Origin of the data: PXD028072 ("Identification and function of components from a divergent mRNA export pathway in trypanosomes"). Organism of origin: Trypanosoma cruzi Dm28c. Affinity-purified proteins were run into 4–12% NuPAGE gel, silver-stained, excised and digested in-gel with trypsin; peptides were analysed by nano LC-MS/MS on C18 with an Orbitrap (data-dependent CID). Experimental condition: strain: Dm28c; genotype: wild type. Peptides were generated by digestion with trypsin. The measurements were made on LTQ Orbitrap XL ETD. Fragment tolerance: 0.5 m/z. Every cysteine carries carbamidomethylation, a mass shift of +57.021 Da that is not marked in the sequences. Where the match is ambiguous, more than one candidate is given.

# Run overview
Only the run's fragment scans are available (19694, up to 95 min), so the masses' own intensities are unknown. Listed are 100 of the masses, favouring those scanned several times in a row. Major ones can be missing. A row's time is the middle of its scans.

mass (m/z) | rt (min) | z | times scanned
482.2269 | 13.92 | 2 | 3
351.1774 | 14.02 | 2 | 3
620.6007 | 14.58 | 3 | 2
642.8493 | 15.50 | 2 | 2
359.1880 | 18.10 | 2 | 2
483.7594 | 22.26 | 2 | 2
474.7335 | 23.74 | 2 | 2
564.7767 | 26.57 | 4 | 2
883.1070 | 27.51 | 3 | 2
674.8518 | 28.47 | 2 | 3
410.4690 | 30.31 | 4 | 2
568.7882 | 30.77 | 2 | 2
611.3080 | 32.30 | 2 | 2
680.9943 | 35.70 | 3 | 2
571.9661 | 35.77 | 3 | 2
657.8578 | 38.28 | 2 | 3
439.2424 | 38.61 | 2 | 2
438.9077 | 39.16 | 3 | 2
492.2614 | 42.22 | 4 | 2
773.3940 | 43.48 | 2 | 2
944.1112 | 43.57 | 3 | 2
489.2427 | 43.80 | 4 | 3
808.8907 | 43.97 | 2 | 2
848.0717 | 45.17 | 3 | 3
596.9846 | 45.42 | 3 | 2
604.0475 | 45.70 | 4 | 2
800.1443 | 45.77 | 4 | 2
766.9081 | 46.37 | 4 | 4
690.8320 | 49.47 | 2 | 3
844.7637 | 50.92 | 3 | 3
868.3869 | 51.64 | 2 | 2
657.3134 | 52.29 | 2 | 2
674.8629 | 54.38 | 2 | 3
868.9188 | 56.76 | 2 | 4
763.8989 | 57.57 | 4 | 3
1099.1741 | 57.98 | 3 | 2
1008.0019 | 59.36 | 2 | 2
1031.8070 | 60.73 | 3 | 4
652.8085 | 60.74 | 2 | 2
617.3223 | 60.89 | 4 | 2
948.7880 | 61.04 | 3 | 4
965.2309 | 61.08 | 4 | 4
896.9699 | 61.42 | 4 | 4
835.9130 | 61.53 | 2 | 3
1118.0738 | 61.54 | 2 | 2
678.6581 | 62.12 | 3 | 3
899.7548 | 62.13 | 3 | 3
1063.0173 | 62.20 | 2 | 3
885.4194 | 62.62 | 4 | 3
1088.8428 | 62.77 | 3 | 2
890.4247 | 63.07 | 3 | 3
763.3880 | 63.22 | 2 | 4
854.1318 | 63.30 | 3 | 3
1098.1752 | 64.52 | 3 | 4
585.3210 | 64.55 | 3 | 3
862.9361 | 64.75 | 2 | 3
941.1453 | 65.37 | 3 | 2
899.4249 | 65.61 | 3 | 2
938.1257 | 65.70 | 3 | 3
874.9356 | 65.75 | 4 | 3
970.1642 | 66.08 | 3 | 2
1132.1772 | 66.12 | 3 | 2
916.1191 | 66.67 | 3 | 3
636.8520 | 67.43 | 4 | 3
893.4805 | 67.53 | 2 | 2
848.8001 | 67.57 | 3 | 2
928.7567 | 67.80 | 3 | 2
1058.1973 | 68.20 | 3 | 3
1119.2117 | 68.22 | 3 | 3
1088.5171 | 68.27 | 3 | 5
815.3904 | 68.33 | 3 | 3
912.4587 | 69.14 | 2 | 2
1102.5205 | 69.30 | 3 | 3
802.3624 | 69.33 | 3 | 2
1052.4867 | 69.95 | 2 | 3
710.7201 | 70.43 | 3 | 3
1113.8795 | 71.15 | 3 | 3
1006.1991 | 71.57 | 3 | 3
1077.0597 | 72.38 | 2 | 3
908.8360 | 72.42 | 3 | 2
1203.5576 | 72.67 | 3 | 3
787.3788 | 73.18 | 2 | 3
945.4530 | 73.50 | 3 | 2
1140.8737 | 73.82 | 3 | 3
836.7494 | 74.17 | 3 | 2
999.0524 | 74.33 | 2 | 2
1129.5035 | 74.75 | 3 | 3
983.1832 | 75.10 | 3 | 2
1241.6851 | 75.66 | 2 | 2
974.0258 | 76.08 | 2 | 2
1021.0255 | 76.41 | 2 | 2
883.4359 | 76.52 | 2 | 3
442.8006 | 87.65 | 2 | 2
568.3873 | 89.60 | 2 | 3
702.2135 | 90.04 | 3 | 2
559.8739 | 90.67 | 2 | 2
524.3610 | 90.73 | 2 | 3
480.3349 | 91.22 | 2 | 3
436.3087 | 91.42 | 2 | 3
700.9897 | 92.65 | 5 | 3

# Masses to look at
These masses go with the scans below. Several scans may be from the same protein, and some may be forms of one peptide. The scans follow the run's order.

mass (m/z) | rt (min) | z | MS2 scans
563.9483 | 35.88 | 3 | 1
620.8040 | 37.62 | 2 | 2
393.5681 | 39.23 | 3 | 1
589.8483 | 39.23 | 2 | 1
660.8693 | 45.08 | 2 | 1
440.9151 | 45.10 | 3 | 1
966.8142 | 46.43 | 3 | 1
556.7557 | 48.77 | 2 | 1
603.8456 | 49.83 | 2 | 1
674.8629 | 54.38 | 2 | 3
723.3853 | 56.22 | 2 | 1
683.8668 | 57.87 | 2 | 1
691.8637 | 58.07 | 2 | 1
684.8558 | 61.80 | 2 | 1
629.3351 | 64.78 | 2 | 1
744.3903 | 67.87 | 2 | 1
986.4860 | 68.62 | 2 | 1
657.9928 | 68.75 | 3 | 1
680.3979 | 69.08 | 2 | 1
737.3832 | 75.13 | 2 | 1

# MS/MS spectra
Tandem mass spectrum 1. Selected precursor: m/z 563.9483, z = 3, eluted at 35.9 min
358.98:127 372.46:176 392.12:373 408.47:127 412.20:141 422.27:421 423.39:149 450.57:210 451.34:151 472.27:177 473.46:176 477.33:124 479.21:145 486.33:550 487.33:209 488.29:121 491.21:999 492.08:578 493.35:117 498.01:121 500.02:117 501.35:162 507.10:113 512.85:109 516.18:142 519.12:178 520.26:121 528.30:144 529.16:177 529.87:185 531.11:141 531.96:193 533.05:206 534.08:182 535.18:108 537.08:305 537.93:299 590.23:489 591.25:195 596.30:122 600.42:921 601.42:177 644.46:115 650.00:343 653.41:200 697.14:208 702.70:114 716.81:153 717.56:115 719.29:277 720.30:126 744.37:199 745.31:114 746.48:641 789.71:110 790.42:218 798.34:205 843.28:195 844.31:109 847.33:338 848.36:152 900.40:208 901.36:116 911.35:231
Putative peptide: CPHHVLVGAEVVCGR (very strong)
Protein: Putative Mitochondrial outer membrane protein porin (C4B63_34g297, A0A2V2VBP0)
Marked peaks: 392.12: y3 | 491.21: y4 | 590.23: y5 | 719.29: y6 | 790.42: y7 | 847.33: y8 | 716.81: y13++ | 744.37: b6 | 422.27: b7++ | 900.40: b8 | 486.33: b9++ | 600.42: b11++ | 650.00: b12++ | 591.25: y5 13C | 720.30: y6 13C | 745.31: b6 13C | 848.36: y8 13C | 901.36: b8 13C

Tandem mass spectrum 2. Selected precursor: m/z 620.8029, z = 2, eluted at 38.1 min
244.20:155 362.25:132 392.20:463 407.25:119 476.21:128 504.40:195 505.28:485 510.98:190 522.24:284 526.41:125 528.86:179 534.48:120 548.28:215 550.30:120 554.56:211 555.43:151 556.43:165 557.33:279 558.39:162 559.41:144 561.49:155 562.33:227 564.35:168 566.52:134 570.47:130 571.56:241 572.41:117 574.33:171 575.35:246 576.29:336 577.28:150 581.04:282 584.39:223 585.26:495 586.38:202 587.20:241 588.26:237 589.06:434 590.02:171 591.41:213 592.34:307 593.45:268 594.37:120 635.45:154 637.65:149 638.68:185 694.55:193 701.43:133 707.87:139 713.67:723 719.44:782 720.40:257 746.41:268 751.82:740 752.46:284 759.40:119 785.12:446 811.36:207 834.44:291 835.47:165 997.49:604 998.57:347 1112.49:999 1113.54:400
Putative peptide: KDYDLTLGCR (very strong)
Protein: Putative Mitochondrial outer membrane protein porin (C4B63_34g297, A0A2V2VBP0)
Marked peaks: 392.20: y3 | 505.28: y4 | 719.44: y6 | 834.44: y7 | 997.49: y8 | 1112.49: y9 | 244.20: b2 | 407.25: b3 | 522.24: b4 | 635.45: b5 | 701.43: y6-H2O | 720.40: y6 13C | 835.47: y7 13C | 998.57: y8 13C | 1113.54: y9 13C

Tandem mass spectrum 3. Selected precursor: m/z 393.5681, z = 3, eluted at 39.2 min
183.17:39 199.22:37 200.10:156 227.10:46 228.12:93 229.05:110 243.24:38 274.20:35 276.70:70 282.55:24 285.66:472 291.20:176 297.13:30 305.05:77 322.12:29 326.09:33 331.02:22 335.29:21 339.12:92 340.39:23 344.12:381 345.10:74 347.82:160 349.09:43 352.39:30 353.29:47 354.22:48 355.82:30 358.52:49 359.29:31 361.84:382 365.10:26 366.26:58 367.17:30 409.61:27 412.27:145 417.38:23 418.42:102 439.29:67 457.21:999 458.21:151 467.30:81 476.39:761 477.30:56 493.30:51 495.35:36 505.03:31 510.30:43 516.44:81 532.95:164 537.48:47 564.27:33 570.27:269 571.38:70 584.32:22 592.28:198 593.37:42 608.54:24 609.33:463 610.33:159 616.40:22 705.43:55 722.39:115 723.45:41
Putative peptide: NLKPGVLLTHS (very strong)
Protein: Putative Mitochondrial outer membrane protein porin (C4B63_34g297, A0A2V2VBP0)
Marked peaks: 344.12: y3 | 457.21: y4 | 229.05: y4++ | 570.27: y5 | 285.66: y5++ | 412.27: y8++ | 476.39: y9++ | 532.95: y10++ | 228.12: b2 | 510.30: b5 | 609.33: b6 | 722.39: b7 | 361.84: b7++ | 418.42: b8++ | 467.30: y9-H2O++ | 339.12: b3-NH3 | 592.28: b6-NH3 | 200.10: a2 | 458.21: y4 13C | 571.38: y5 13C | 593.37: b6-NH3 13C | 610.33: b6 13C | 723.45: b7 13C

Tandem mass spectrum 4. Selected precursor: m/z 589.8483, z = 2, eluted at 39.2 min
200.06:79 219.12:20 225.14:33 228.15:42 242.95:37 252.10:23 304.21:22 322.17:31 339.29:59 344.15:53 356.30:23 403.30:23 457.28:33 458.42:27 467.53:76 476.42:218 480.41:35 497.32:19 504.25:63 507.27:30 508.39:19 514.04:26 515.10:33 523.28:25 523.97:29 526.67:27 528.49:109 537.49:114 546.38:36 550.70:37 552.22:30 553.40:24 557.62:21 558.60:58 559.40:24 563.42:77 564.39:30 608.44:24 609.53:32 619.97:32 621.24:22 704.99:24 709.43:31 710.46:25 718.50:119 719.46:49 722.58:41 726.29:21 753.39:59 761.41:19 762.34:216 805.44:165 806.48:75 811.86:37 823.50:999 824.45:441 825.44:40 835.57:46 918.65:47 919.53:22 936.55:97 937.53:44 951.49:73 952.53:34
Same neutral mass as scan 3, at another charge and at about the same time. Shared peaks include that scan's b2, b6, b7, y3, y4 and y9++.
Putative peptide: NLKPGVLLTHS (very strong)
Protein: Putative Mitochondrial outer membrane protein porin (C4B63_34g297, A0A2V2VBP0)
Marked peaks: 344.15: y3 | 457.28: y4 | 823.50: y8 | 951.49: y9 | 476.42: y9++ | 228.15: b2 | 356.30: b3 | 609.53: b6 | 722.58: b7 | 835.57: b8 | 936.55: b9 | 537.49: b10++ | 225.14: y2-H2O | 805.44: y8-H2O | 339.29: b3-NH3 | 918.65: b9-H2O | 528.49: b10-H2O++ | 200.06: a2 | 806.48: y8-H2O 13C | 824.45: y8 13C | 937.53: b9 13C | 952.53: y9 13C

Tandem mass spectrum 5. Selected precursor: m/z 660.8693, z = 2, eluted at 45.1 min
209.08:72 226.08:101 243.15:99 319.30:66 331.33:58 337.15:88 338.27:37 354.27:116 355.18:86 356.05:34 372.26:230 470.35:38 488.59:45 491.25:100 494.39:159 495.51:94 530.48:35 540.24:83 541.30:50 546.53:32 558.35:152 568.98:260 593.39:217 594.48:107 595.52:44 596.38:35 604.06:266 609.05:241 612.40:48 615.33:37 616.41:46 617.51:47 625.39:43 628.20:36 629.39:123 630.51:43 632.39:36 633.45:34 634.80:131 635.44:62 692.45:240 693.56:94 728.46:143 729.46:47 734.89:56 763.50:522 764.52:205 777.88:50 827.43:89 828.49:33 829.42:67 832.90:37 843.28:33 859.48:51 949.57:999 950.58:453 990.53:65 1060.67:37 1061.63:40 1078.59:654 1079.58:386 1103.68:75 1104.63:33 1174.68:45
Putative peptide: NKEWAVVYIAK (very strong)
Protein: Putative Mitochondrial outer membrane protein porin (C4B63_34g297, A0A2V2VBP0)
Marked peaks: 331.33: y3 | 494.39: y4 | 593.39: y5 | 692.45: y6 | 763.50: y7 | 949.57: y8 | 1078.59: y9 | 604.06: y10++ | 243.15: b2 | 372.26: b3 | 558.35: b4 | 629.39: b5 | 728.46: b6 | 827.43: b7 | 990.53: b8 | 1103.68: b9 | 1174.68: b10 | 1060.67: y9-H2O | 1061.63: y9-NH3 | 226.08: b2-NH3 | 354.27: b3-H2O | 540.24: b4-H2O | 612.40: b5-NH3 | 594.48: y5 13C | 630.51: b5 13C | 693.56: y6 13C | 729.46: b6 13C | 764.52: y7 13C | 828.49: b7 13C | 950.58: y8 13C | 1079.58: y9 13C | 1104.63: b9 13C

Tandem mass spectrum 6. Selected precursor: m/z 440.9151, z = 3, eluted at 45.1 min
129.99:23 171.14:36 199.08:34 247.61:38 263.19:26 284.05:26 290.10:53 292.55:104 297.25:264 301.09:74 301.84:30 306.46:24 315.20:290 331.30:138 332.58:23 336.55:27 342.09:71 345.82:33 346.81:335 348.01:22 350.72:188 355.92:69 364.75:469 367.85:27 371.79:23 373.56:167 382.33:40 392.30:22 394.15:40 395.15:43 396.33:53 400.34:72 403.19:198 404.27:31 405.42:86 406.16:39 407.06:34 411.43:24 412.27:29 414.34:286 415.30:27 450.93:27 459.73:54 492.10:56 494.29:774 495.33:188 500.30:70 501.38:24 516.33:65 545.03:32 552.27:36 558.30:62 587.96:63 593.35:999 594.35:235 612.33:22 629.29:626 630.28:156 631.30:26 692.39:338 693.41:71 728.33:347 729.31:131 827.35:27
The same neutral mass as scan 5, in a different charge state and at about the same time. The peaks in common include scan 5's b4, b5, b6, b7, y3, y4, y5 and y6.
Putative peptide: NKEWAVVYIAK (very strong)
Protein: Putative Mitochondrial outer membrane protein porin (C4B63_34g297, A0A2V2VBP0)
Marked peaks: 331.30: y3 | 494.29: y4 | 593.35: y5 | 297.25: y5++ | 692.39: y6 | 346.81: y6++ | 382.33: y7++ | 403.19: y10+++ | 558.30: b4 | 629.29: b5 | 315.20: b5++ | 728.33: b6 | 364.75: b6++ | 827.35: b7 | 414.34: b7++ | 552.27: b9++ | 405.42: b7-H2O++ | 495.33: y4 13C | 594.35: y5 13C | 630.28: b5 13C | 693.41: y6 13C | 729.31: b6 13C

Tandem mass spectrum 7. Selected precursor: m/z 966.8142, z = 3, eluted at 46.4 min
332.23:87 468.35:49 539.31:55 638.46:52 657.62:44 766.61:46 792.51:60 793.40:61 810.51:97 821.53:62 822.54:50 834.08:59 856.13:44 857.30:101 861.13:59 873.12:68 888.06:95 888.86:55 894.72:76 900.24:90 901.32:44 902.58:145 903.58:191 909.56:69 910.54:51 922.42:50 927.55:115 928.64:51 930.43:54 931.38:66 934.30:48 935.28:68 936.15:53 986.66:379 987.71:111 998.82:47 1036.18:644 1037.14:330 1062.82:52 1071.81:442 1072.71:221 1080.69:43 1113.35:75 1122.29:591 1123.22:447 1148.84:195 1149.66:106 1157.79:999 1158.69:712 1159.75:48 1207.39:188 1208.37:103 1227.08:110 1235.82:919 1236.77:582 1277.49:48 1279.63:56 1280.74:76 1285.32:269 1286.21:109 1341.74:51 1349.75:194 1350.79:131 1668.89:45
Putative peptide: TVEVGVATAVAPHCQVGCGALCTLDGKK (very strong)
Protein: Putative Mitochondrial outer membrane protein porin (C4B63_34g297, A0A2V2VBP0)
Marked peaks: 332.23: y3 | 821.53: y7 | 1279.63: y12 | 834.08: y15++ | 902.58: y16++ | 986.66: y18++ | 1036.18: y19++ | 1071.81: y20++ | 1122.29: y21++ | 1157.79: y22++ | 1207.39: y23++ | 1235.82: y24++ | 1285.32: y25++ | 857.30: y25+++ | 1349.75: y26++ | 900.24: y26+++ | 927.55: b10 | 1148.84: y22-H2O++ | 638.46: b7-H2O | 909.56: b10-H2O | 810.51: b16++ or b9-H2O | 910.54: b10-H2O 13C | 928.64: b10 13C

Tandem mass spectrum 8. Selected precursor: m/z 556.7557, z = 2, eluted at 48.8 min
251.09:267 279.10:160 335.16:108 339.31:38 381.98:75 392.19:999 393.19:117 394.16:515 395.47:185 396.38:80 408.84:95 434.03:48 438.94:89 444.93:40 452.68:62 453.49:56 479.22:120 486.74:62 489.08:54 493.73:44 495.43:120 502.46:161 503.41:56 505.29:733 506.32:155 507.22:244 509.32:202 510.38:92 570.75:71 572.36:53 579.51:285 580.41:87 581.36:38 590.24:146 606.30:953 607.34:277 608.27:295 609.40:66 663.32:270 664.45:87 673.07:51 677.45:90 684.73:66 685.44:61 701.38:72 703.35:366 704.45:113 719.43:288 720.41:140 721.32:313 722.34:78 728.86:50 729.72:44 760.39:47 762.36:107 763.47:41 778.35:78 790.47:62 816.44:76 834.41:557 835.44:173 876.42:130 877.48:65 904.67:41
Relative to scan 2, the neutral mass is about 128.09 Da lighter. The peaks in common include that scan's y3, y4, y6 and y7. Shifted by that mass: that scan's b3 to 279.10 (b2 here), b4 to 394.16 (b3 here), b5 to 507.22 (b4 here).
Putative peptide: DYDLTLGCR (very strong)
Protein: Putative Mitochondrial outer membrane protein porin (C4B63_34g297, A0A2V2VBP0)
Marked peaks: 335.16: y2 | 392.19: y3 | 505.29: y4 | 606.30: y5 | 719.43: y6 | 834.41: y7 | 279.10: b2 | 394.16: b3 | 507.22: b4 | 608.27: b5 | 721.32: b6 | 778.35: b7 | 701.38: y6-H2O | 816.44: y7-H2O | 590.24: b5-H2O | 703.35: b6-H2O | 760.39: b7-H2O | 251.09: a2 | 479.22: a4 | 393.19: y3 13C | 506.32: y4 13C | 607.34: y5 13C | 609.40: b5 13C | 704.45: b6-H2O 13C | 720.41: y6 13C | 722.34: b6 13C | 835.44: y7 13C

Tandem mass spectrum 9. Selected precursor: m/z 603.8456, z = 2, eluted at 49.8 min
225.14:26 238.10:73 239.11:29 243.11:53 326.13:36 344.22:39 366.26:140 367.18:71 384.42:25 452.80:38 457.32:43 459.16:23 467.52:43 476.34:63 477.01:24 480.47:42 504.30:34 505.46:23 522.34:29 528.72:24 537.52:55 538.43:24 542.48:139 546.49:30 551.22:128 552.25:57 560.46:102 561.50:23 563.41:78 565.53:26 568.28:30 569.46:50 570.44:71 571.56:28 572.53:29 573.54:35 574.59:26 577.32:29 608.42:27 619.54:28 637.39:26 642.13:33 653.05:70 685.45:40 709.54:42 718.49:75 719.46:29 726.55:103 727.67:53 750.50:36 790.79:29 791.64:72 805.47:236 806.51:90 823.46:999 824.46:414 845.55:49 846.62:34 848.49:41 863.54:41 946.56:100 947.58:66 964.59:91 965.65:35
Relative to scan 3, this peptide measures about 27.99 Da heavier. Recurring here: that scan's y3 and y4. Moved by the same mass: scan 3's b6 to 637.39, b7 to 750.50.
Putative peptide: [+27.9949]-NLKPGVLLTHS (moderate)
Protein: Putative Mitochondrial outer membrane protein porin (C4B63_34g297, A0A2V2VBP0), if the peptide is right
Marked peaks: 243.11: y2 | 344.22: y3 | 457.32: y4 | 726.55: y7 | 823.46: y8 | 637.39: b6 | 750.50: b7 | 863.54: b8 | 964.59: b9 | 551.22: b10++ | 225.14: y2-H2O | 805.47: y8-H2O | 238.10: b2-H2O | 366.26: b3-H2O | 845.55: b8-H2O | 946.56: b9-H2O | 542.48: b10-H2O++ | 727.67: y7 13C | 806.51: y8-H2O 13C | 824.46: y8 13C | 846.62: b8-H2O 13C | 965.65: b9 13C

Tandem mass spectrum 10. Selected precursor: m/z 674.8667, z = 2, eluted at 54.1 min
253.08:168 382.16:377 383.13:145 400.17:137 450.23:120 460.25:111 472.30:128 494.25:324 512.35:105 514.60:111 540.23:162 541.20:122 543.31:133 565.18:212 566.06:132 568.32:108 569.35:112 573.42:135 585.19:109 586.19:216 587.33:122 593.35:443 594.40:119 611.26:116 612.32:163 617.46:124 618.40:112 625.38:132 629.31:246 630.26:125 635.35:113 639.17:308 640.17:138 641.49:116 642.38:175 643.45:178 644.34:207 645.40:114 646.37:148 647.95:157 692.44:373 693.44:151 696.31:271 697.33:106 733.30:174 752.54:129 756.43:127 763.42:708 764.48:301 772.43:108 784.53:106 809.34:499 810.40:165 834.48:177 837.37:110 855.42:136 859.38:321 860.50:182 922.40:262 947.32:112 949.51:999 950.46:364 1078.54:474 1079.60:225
Against scan 5, the neutral mass is about 27.99 Da heavier. Recurring here: that scan's y4, y5, y6, y7, y8 and y9. Shifted by that mass: scan 5's b3 to 400.17, b4 to 586.19, b6 to 756.43, b7 to 855.42.
Putative peptide: [+27.9949]-NKEWAVVYIAK (moderate) or NK[+27.9949]EWAVVYIAK (very weak)
Localization is not certain.
Protein: Putative Mitochondrial outer membrane protein porin (C4B63_34g297, A0A2V2VBP0)
Marked peaks under the best match: 494.25: y4 | 593.35: y5 | 692.44: y6 | 763.42: y7 | 949.51: y8 | 1078.54: y9 | 400.17: b3 | 586.19: b4 | 756.43: b6 | 855.42: b7 | 253.08: b2-H2O | 639.17: b5-H2O | 837.37: b7-H2O | 629.31: a5 | 382.16: b3-H2O or y7++ | 594.40: y5 13C | 640.17: b5-H2O 13C | 693.44: y6 13C | 764.48: y7 13C | 950.46: y8 13C | 1079.60: y9 13C

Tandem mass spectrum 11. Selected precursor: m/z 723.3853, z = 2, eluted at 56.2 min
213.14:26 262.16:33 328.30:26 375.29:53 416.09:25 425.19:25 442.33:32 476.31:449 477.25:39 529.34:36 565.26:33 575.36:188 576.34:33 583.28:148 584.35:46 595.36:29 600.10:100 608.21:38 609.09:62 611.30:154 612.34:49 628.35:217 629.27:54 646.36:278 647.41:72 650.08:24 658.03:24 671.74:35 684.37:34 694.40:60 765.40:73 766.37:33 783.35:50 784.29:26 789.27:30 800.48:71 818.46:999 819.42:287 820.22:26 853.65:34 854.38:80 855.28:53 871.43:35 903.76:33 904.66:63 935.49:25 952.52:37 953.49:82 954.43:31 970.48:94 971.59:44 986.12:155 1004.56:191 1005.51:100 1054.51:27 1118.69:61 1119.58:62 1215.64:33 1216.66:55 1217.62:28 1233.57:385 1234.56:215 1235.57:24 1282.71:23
Putative peptide: LVDNWTAAVTLDK (very strong)
Protein: Putative Mitochondrial outer membrane protein porin (C4B63_34g297, A0A2V2VBP0)
Marked peaks: 262.16: y2 | 375.29: y3 | 476.31: y4 | 575.36: y5 | 646.36: y6 | 818.46: y8 | 1004.56: y9 | 1118.69: y10 | 1233.57: y11 | 213.14: b2 | 328.30: b3 | 442.33: b4 | 628.35: b5 | 871.43: b8 | 970.48: b9 | 1215.64: y11-H2O | 1216.66: y11-NH3 | 425.19: b4-NH3 | 611.30: b5-NH3 | 783.35: b7-NH3 | 854.38: b8-NH3 | 952.52: b9-H2O | 953.49: b9-NH3 | 1054.51: b10-NH3 | 1282.71: b12-NH3 | 477.25: y4 13C | 576.34: y5 13C | 612.34: b5-NH3 13C | 629.27: b5 13C | 647.41: y6 13C | 784.29: b7-NH3 13C | 819.42: y8 13C | 855.28: b8-NH3 13C | 954.43: b9-NH3 13C | 971.59: b9 13C | 1005.51: y9 13C | 1217.62: y11-NH3 13C | 1234.56: y11 13C

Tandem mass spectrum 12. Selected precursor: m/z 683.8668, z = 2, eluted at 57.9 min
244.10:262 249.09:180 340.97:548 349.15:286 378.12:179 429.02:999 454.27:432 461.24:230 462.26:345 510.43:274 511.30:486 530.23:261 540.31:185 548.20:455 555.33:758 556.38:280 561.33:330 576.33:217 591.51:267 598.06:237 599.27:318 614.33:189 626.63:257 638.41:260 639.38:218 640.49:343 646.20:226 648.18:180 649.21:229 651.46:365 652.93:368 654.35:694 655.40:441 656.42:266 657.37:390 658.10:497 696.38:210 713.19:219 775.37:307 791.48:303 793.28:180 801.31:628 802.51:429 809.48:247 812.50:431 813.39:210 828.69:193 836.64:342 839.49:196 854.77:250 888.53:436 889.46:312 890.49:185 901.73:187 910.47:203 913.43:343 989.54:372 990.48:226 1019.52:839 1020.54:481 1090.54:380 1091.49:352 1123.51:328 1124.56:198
Putative peptide: [+26.0157]-SYTTSFVTPIPK (moderate)
Protein: Putative Mitochondrial outer membrane protein porin (C4B63_34g297, A0A2V2VBP0), if the peptide is right
Marked peaks: 244.10: y2 | 454.27: y4 | 555.33: y5 | 654.35: y6 | 801.31: y7 | 888.53: y8 | 989.54: y9 | 1090.54: y10 | 378.12: b3 | 713.19: b6 | 812.50: b7 | 913.43: b8 | 1123.51: b10 | 461.24: b4-H2O | 548.20: b5-H2O | 249.09: a2 | 556.38: y5 13C | 813.39: b7 13C | 889.46: y8 13C | 990.48: y9 13C | 1124.56: b10 13C

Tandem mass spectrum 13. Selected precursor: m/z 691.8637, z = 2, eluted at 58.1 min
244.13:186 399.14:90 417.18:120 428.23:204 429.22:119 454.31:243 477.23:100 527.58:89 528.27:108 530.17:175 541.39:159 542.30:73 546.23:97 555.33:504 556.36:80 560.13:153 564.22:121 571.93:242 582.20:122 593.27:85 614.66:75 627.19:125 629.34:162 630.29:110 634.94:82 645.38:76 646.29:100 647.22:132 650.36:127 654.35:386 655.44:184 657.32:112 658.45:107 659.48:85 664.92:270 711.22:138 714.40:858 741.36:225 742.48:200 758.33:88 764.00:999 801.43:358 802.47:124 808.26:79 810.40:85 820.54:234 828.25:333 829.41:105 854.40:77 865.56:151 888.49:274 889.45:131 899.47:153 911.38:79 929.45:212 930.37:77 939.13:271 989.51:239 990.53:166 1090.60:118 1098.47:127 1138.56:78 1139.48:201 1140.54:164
Putative peptide: [+42.0106]-SYTTSFVTPIPK (strong)
Protein: Putative Mitochondrial outer membrane protein porin (C4B63_34g297, A0A2V2VBP0)
Marked peaks: 244.13: y2 | 454.31: y4 | 555.33: y5 | 654.35: y6 | 801.43: y7 | 888.49: y8 | 989.51: y9 | 1090.60: y10 | 582.20: b5 | 828.25: b7 | 929.45: b8 | 1139.48: b10 | 477.23: b4-H2O | 564.22: b5-H2O | 711.22: b6-H2O | 810.40: b7-H2O | 911.38: b8-H2O | 556.36: y5 13C | 655.44: y6 13C | 802.47: y7 13C | 829.41: b7 13C | 889.45: y8 13C | 930.37: b8 13C | 990.53: y9 13C | 1140.54: b10 13C

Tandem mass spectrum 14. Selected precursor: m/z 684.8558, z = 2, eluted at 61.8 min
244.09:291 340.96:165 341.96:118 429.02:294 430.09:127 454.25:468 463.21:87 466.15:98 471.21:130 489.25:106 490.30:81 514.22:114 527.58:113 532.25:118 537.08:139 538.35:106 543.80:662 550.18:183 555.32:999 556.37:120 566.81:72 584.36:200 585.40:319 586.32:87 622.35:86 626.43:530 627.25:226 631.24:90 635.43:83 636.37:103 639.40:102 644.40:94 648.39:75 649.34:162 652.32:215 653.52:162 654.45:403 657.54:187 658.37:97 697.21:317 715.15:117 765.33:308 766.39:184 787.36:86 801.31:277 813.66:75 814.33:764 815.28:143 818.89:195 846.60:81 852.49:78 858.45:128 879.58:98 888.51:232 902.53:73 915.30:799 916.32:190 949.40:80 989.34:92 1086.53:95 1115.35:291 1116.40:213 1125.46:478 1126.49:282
Compared with scan 13, this peptide measures about 14.02 Da lighter. Recurring here: that scan's y2, y4, y5, y6, y7 and y8. Shifted by that mass: scan 13's b7 to 814.33, b8 to 915.30, b10 to 1125.46.
Putative peptide: [+27.9949]-SYTTSFVTPIPK (moderate) or S[+27.9949]YTTSFVTPIPK (very weak)
Localization is not certain.
Protein: Putative Mitochondrial outer membrane protein porin (C4B63_34g297, A0A2V2VBP0)
Marked peaks under the best match: 244.09: y2 | 454.25: y4 | 555.32: y5 | 654.45: y6 | 801.31: y7 | 888.51: y8 | 715.15: b6 | 814.33: b7 | 915.30: b8 | 1125.46: b10 | 636.37: y6-H2O | 463.21: b4-H2O | 550.18: b5-H2O | 697.21: b6-H2O | 556.37: y5 13C | 815.28: b7 13C | 916.32: b8 13C | 1126.49: b10 13C

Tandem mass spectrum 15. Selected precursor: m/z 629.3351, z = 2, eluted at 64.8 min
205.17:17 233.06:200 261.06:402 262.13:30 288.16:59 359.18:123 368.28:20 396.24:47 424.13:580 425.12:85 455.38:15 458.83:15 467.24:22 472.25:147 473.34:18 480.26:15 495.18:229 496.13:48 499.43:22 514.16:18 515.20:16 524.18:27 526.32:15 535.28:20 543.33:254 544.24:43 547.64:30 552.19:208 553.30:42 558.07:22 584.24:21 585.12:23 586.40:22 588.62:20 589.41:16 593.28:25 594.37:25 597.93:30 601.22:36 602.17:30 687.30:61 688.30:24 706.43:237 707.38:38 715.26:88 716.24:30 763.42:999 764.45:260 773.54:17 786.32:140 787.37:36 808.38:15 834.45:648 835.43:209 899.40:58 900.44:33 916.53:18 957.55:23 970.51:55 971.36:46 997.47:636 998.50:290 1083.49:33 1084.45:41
Putative peptide: [+26.0157]-YAYAGYALAIR (strong)
Protein: Putative Mitochondrial outer membrane protein porin (C4B63_34g297, A0A2V2VBP0)
Marked peaks: 288.16: y2 | 359.18: y3 | 472.25: y4 | 543.33: y5 | 706.43: y6 | 763.42: y7 | 834.45: y8 | 997.47: y9 | 499.43: y9++ | 261.06: b2 | 424.13: b3 | 495.18: b4 | 552.19: b5 | 715.26: b6 | 786.32: b7 | 899.40: b8 | 970.51: b9 | 1083.49: b10 | 233.06: a2 | 396.24: a3 | 467.24: a4 | 524.18: a5 | 687.30: a6 | 425.12: b3 13C | 473.34: y4 13C | 496.13: b4 13C | 544.24: y5 13C | 553.30: b5 13C | 707.38: y6 13C | 716.24: b6 13C | 764.45: y7 13C | 787.37: b7 13C | 835.43: y8 13C | 900.44: b8 13C | 998.50: y9 13C

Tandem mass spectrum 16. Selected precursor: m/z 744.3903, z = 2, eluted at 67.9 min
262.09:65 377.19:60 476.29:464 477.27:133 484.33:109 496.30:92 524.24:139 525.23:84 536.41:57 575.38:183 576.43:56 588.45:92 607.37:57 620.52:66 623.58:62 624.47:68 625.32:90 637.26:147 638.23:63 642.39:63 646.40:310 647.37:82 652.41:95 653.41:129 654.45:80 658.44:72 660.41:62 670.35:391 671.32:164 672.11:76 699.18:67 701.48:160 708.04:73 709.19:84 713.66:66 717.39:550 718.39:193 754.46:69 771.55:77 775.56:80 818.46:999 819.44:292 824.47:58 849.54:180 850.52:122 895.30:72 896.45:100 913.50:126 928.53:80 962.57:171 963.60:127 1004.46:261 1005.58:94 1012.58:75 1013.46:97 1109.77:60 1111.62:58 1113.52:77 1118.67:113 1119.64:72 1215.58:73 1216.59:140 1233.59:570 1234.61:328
Compared with scan 11, this peptide measures about 42.01 Da heavier. Recurring here: that scan's y2, y4, y5, y6, y8, y9, y10 and y11. Shifted by that mass: that scan's b4 to 484.33, b5 to 670.35, b8 to 913.50, b9 to 1012.58.
Putative peptide: [+42.0106]-LVDNWTAAVTLDK (moderate)
Protein: Putative Mitochondrial outer membrane protein porin (C4B63_34g297, A0A2V2VBP0), if the peptide is right
Marked peaks: 262.09: y2 | 476.29: y4 | 575.38: y5 | 646.40: y6 | 717.39: y7 | 818.46: y8 | 1004.46: y9 | 1118.67: y10 | 1233.59: y11 | 484.33: b4 | 670.35: b5 | 913.50: b8 | 1012.58: b9 | 1113.52: b10 | 1215.58: y11-H2O | 1216.59: y11-NH3 | 652.41: b5-H2O | 653.41: b5-NH3 | 754.46: b6-NH3 | 824.47: b7-H2O | 896.45: b8-NH3 | 642.39: a5 | 477.27: y4 13C | 576.43: y5 13C | 647.37: y6 13C | 671.32: b5 13C | 718.39: y7 13C | 819.44: y8 13C | 1005.58: y9 13C | 1119.64: y10 13C | 1234.61: y11 13C

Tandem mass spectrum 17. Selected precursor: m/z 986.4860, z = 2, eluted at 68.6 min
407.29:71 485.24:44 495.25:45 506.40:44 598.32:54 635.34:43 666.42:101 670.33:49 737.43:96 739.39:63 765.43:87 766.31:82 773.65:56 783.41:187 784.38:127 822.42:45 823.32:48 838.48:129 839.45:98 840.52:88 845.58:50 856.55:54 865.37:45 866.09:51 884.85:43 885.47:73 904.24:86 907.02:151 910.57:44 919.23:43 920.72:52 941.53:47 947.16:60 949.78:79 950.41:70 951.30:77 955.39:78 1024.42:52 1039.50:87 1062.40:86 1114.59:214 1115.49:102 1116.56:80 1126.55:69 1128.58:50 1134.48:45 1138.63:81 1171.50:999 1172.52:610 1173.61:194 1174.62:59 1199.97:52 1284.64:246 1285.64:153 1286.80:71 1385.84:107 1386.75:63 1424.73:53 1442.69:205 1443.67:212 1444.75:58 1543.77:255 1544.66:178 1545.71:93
Putative peptide: GQGWTGTLGFETACVLFK (very strong)
Protein: Putative Mitochondrial outer membrane protein porin (C4B63_34g297, A0A2V2VBP0)
Marked peaks: 407.29: y3 | 506.40: y4 | 666.42: y5 | 737.43: y6 | 838.48: y7 | 1114.59: y9 | 1171.50: y10 | 1284.64: y11 | 1385.84: y12 | 1442.69: y13 | 1543.77: y14 | 865.37: y15++ | 1134.48: b11 | 950.41: y8-NH3 | 1424.73: y13-H2O | 670.33: b7-H2O | 783.41: b8-H2O | 1115.49: y9 13C | 1172.52: y10 13C | 1285.64: y11 13C | 1386.75: y12 13C | 1443.67: y13 13C | 1544.66: y14 13C

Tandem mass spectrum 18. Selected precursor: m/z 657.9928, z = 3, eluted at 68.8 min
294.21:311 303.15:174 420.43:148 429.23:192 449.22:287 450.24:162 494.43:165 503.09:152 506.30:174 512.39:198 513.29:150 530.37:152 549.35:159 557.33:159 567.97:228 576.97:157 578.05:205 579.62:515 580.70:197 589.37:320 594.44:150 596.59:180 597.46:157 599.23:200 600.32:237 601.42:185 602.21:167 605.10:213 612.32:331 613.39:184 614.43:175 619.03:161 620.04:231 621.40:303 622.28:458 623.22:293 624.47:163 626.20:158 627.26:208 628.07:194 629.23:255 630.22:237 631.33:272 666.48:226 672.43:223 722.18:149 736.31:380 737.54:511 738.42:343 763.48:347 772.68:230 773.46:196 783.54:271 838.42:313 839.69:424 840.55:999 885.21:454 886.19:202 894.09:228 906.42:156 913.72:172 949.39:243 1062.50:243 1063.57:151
The same neutral mass as scan 17, in a different charge state and at about the same time. Shared peaks include scan 17's y4, y5, y6 and y7.
Putative peptide: GQGWTGTLGFETACVLFK (very strong)
Protein: Putative Mitochondrial outer membrane protein porin (C4B63_34g297, A0A2V2VBP0)
Marked peaks: 294.21: y2 | 506.30: y4 | 666.48: y5 | 737.54: y6 | 838.42: y7 | 722.18: y13++ | 772.68: y14++ | 894.09: y16++ | 429.23: b4 | 530.37: b5 | 567.97: b11++ | 839.69: b16++ | 913.72: b17++ | 494.43: b10-H2O++ | 783.54: b15++ or b8-H2O

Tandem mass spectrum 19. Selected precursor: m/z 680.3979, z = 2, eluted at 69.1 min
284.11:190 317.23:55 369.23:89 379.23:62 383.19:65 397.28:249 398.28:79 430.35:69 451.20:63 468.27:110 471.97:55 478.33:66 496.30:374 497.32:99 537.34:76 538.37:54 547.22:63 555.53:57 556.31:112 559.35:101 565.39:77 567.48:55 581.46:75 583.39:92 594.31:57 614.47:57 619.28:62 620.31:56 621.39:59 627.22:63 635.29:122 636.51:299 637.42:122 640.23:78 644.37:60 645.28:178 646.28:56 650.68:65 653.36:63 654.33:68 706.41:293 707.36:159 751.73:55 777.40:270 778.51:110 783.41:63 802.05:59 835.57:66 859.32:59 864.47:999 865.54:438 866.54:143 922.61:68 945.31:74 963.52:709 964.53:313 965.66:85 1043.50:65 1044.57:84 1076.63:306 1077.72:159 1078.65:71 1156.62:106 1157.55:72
Putative peptide: SPVLVSAFELLGK (very strong)
Protein: Uncharacterized protein (TCDM_10376, V5B320)
Marked peaks: 317.23: y3 | 430.35: y4 | 559.35: y5 | 706.41: y6 | 777.40: y7 | 864.47: y8 | 963.52: y9 | 1076.63: y10 | 284.11: b3 | 397.28: b4 | 496.30: b5 | 583.39: b6 | 654.33: b7 | 1043.50: b10 | 1156.62: b11 | 379.23: b4-H2O | 478.33: b5-H2O | 565.39: b6-H2O | 783.41: b8-H2O | 369.23: a4 | 468.27: a5 | 398.28: b4 13C | 497.32: b5 13C | 707.36: y6 13C | 778.51: y7 13C | 865.54: y8 13C | 964.53: y9 13C | 1077.72: y10 13C | 1157.55: b11 13C

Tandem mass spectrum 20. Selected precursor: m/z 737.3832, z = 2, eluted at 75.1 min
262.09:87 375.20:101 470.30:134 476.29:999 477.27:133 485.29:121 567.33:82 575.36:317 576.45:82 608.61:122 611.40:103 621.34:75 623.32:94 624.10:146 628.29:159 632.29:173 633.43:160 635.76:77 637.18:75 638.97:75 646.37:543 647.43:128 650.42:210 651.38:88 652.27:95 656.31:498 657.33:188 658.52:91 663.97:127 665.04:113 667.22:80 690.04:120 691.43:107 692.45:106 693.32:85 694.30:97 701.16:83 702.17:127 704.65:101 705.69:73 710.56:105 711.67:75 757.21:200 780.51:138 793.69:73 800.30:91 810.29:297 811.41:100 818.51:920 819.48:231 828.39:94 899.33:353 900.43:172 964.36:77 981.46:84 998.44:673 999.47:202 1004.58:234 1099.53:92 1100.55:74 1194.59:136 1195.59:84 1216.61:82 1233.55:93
Compared with scan 11, this peptide measures about 28.00 Da heavier. Shared peaks include that scan's y2, y3, y4, y5, y6, y8, y9 and y11. Moved by the same mass: that scan's b4 to 470.30, b5 to 656.31, b8 to 899.33, b9 to 998.44.
Putative peptide: [+27.9949]-LVDNWTAAVTLDK (strong)
Protein: Putative Mitochondrial outer membrane protein porin (C4B63_34g297, A0A2V2VBP0)
Marked peaks: 262.09: y2 | 375.20: y3 | 476.29: y4 | 575.36: y5 | 646.37: y6 | 818.51: y8 | 1004.58: y9 | 1233.55: y11 | 470.30: b4 | 656.31: b5 | 757.21: b6 | 828.39: b7 | 899.33: b8 | 998.44: b9 | 1099.53: b10 | 1216.61: y11-NH3 | 981.46: b9-NH3 | 1194.59: b11-H2O | 628.29: a5 | 477.27: y4 13C | 576.45: y5 13C | 647.43: y6 13C | 657.33: b5 13C | 819.48: y8 13C | 900.43: b8 13C | 999.47: b9 13C

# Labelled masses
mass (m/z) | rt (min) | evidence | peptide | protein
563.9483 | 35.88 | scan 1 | CPHHVLVGAEVVCGR | Putative Mitochondrial outer membrane protein porin (A0A2V2VBP0)
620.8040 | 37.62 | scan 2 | KDYDLTLGCR | Putative Mitochondrial outer membrane protein porin (A0A2V2VBP0)
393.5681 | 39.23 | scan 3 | NLKPGVLLTHS | Putative Mitochondrial outer membrane protein porin (A0A2V2VBP0)
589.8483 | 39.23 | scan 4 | NLKPGVLLTHS | Putative Mitochondrial outer membrane protein porin (A0A2V2VBP0)
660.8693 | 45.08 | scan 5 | NKEWAVVYIAK | Putative Mitochondrial outer membrane protein porin (A0A2V2VBP0)
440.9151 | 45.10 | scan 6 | NKEWAVVYIAK | Putative Mitochondrial outer membrane protein porin (A0A2V2VBP0)
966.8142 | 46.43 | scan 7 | TVEVGVATAVAPHCQVGCGALCTLDGKK | Putative Mitochondrial outer membrane protein porin (A0A2V2VBP0)
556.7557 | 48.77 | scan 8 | DYDLTLGCR | Putative Mitochondrial outer membrane protein porin (A0A2V2VBP0)
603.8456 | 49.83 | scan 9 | [+27.9949]-NLKPGVLLTHS (uncertain) | Putative Mitochondrial outer membrane protein porin (A0A2V2VBP0), if the peptide is right
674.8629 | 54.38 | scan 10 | [+27.9949]-NKEWAVVYIAK (site uncertain) | Putative Mitochondrial outer membrane protein porin (A0A2V2VBP0)
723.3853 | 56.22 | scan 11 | LVDNWTAAVTLDK | Putative Mitochondrial outer membrane protein porin (A0A2V2VBP0)
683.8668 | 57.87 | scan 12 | [+26.0157]-SYTTSFVTPIPK (uncertain) | Putative Mitochondrial outer membrane protein porin (A0A2V2VBP0), if the peptide is right
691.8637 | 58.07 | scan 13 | [+42.0106]-SYTTSFVTPIPK | Putative Mitochondrial outer membrane protein porin (A0A2V2VBP0)
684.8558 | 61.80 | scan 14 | [+27.9949]-SYTTSFVTPIPK (site uncertain) | Putative Mitochondrial outer membrane protein porin (A0A2V2VBP0)
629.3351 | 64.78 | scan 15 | [+26.0157]-YAYAGYALAIR | Putative Mitochondrial outer membrane protein porin (A0A2V2VBP0)
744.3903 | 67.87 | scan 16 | [+42.0106]-LVDNWTAAVTLDK (uncertain) | Putative Mitochondrial outer membrane protein porin (A0A2V2VBP0), if the peptide is right
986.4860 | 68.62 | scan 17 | GQGWTGTLGFETACVLFK | Putative Mitochondrial outer membrane protein porin (A0A2V2VBP0)
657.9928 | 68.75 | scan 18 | GQGWTGTLGFETACVLFK | Putative Mitochondrial outer membrane protein porin (A0A2V2VBP0)
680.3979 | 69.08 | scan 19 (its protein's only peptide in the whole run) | SPVLVSAFELLGK | Uncharacterized protein (V5B320) (rests on one peptide)
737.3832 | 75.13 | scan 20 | [+27.9949]-LVDNWTAAVTLDK | Putative Mitochondrial outer membrane protein porin (A0A2V2VBP0)

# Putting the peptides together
- Scans 1, 2, 3, 4, 5, 6, 7, 8, 10, 11, 13, 14, 15, 17, 18 and 20: 10 peptides of Putative Mitochondrial outer membrane protein porin (C4B63_34g297, A0A2V2VBP0). These scans cover residues 130-177, 183-227 and 238-272 of its 272 residues. Scans 9, 12 and 16 may belong here too.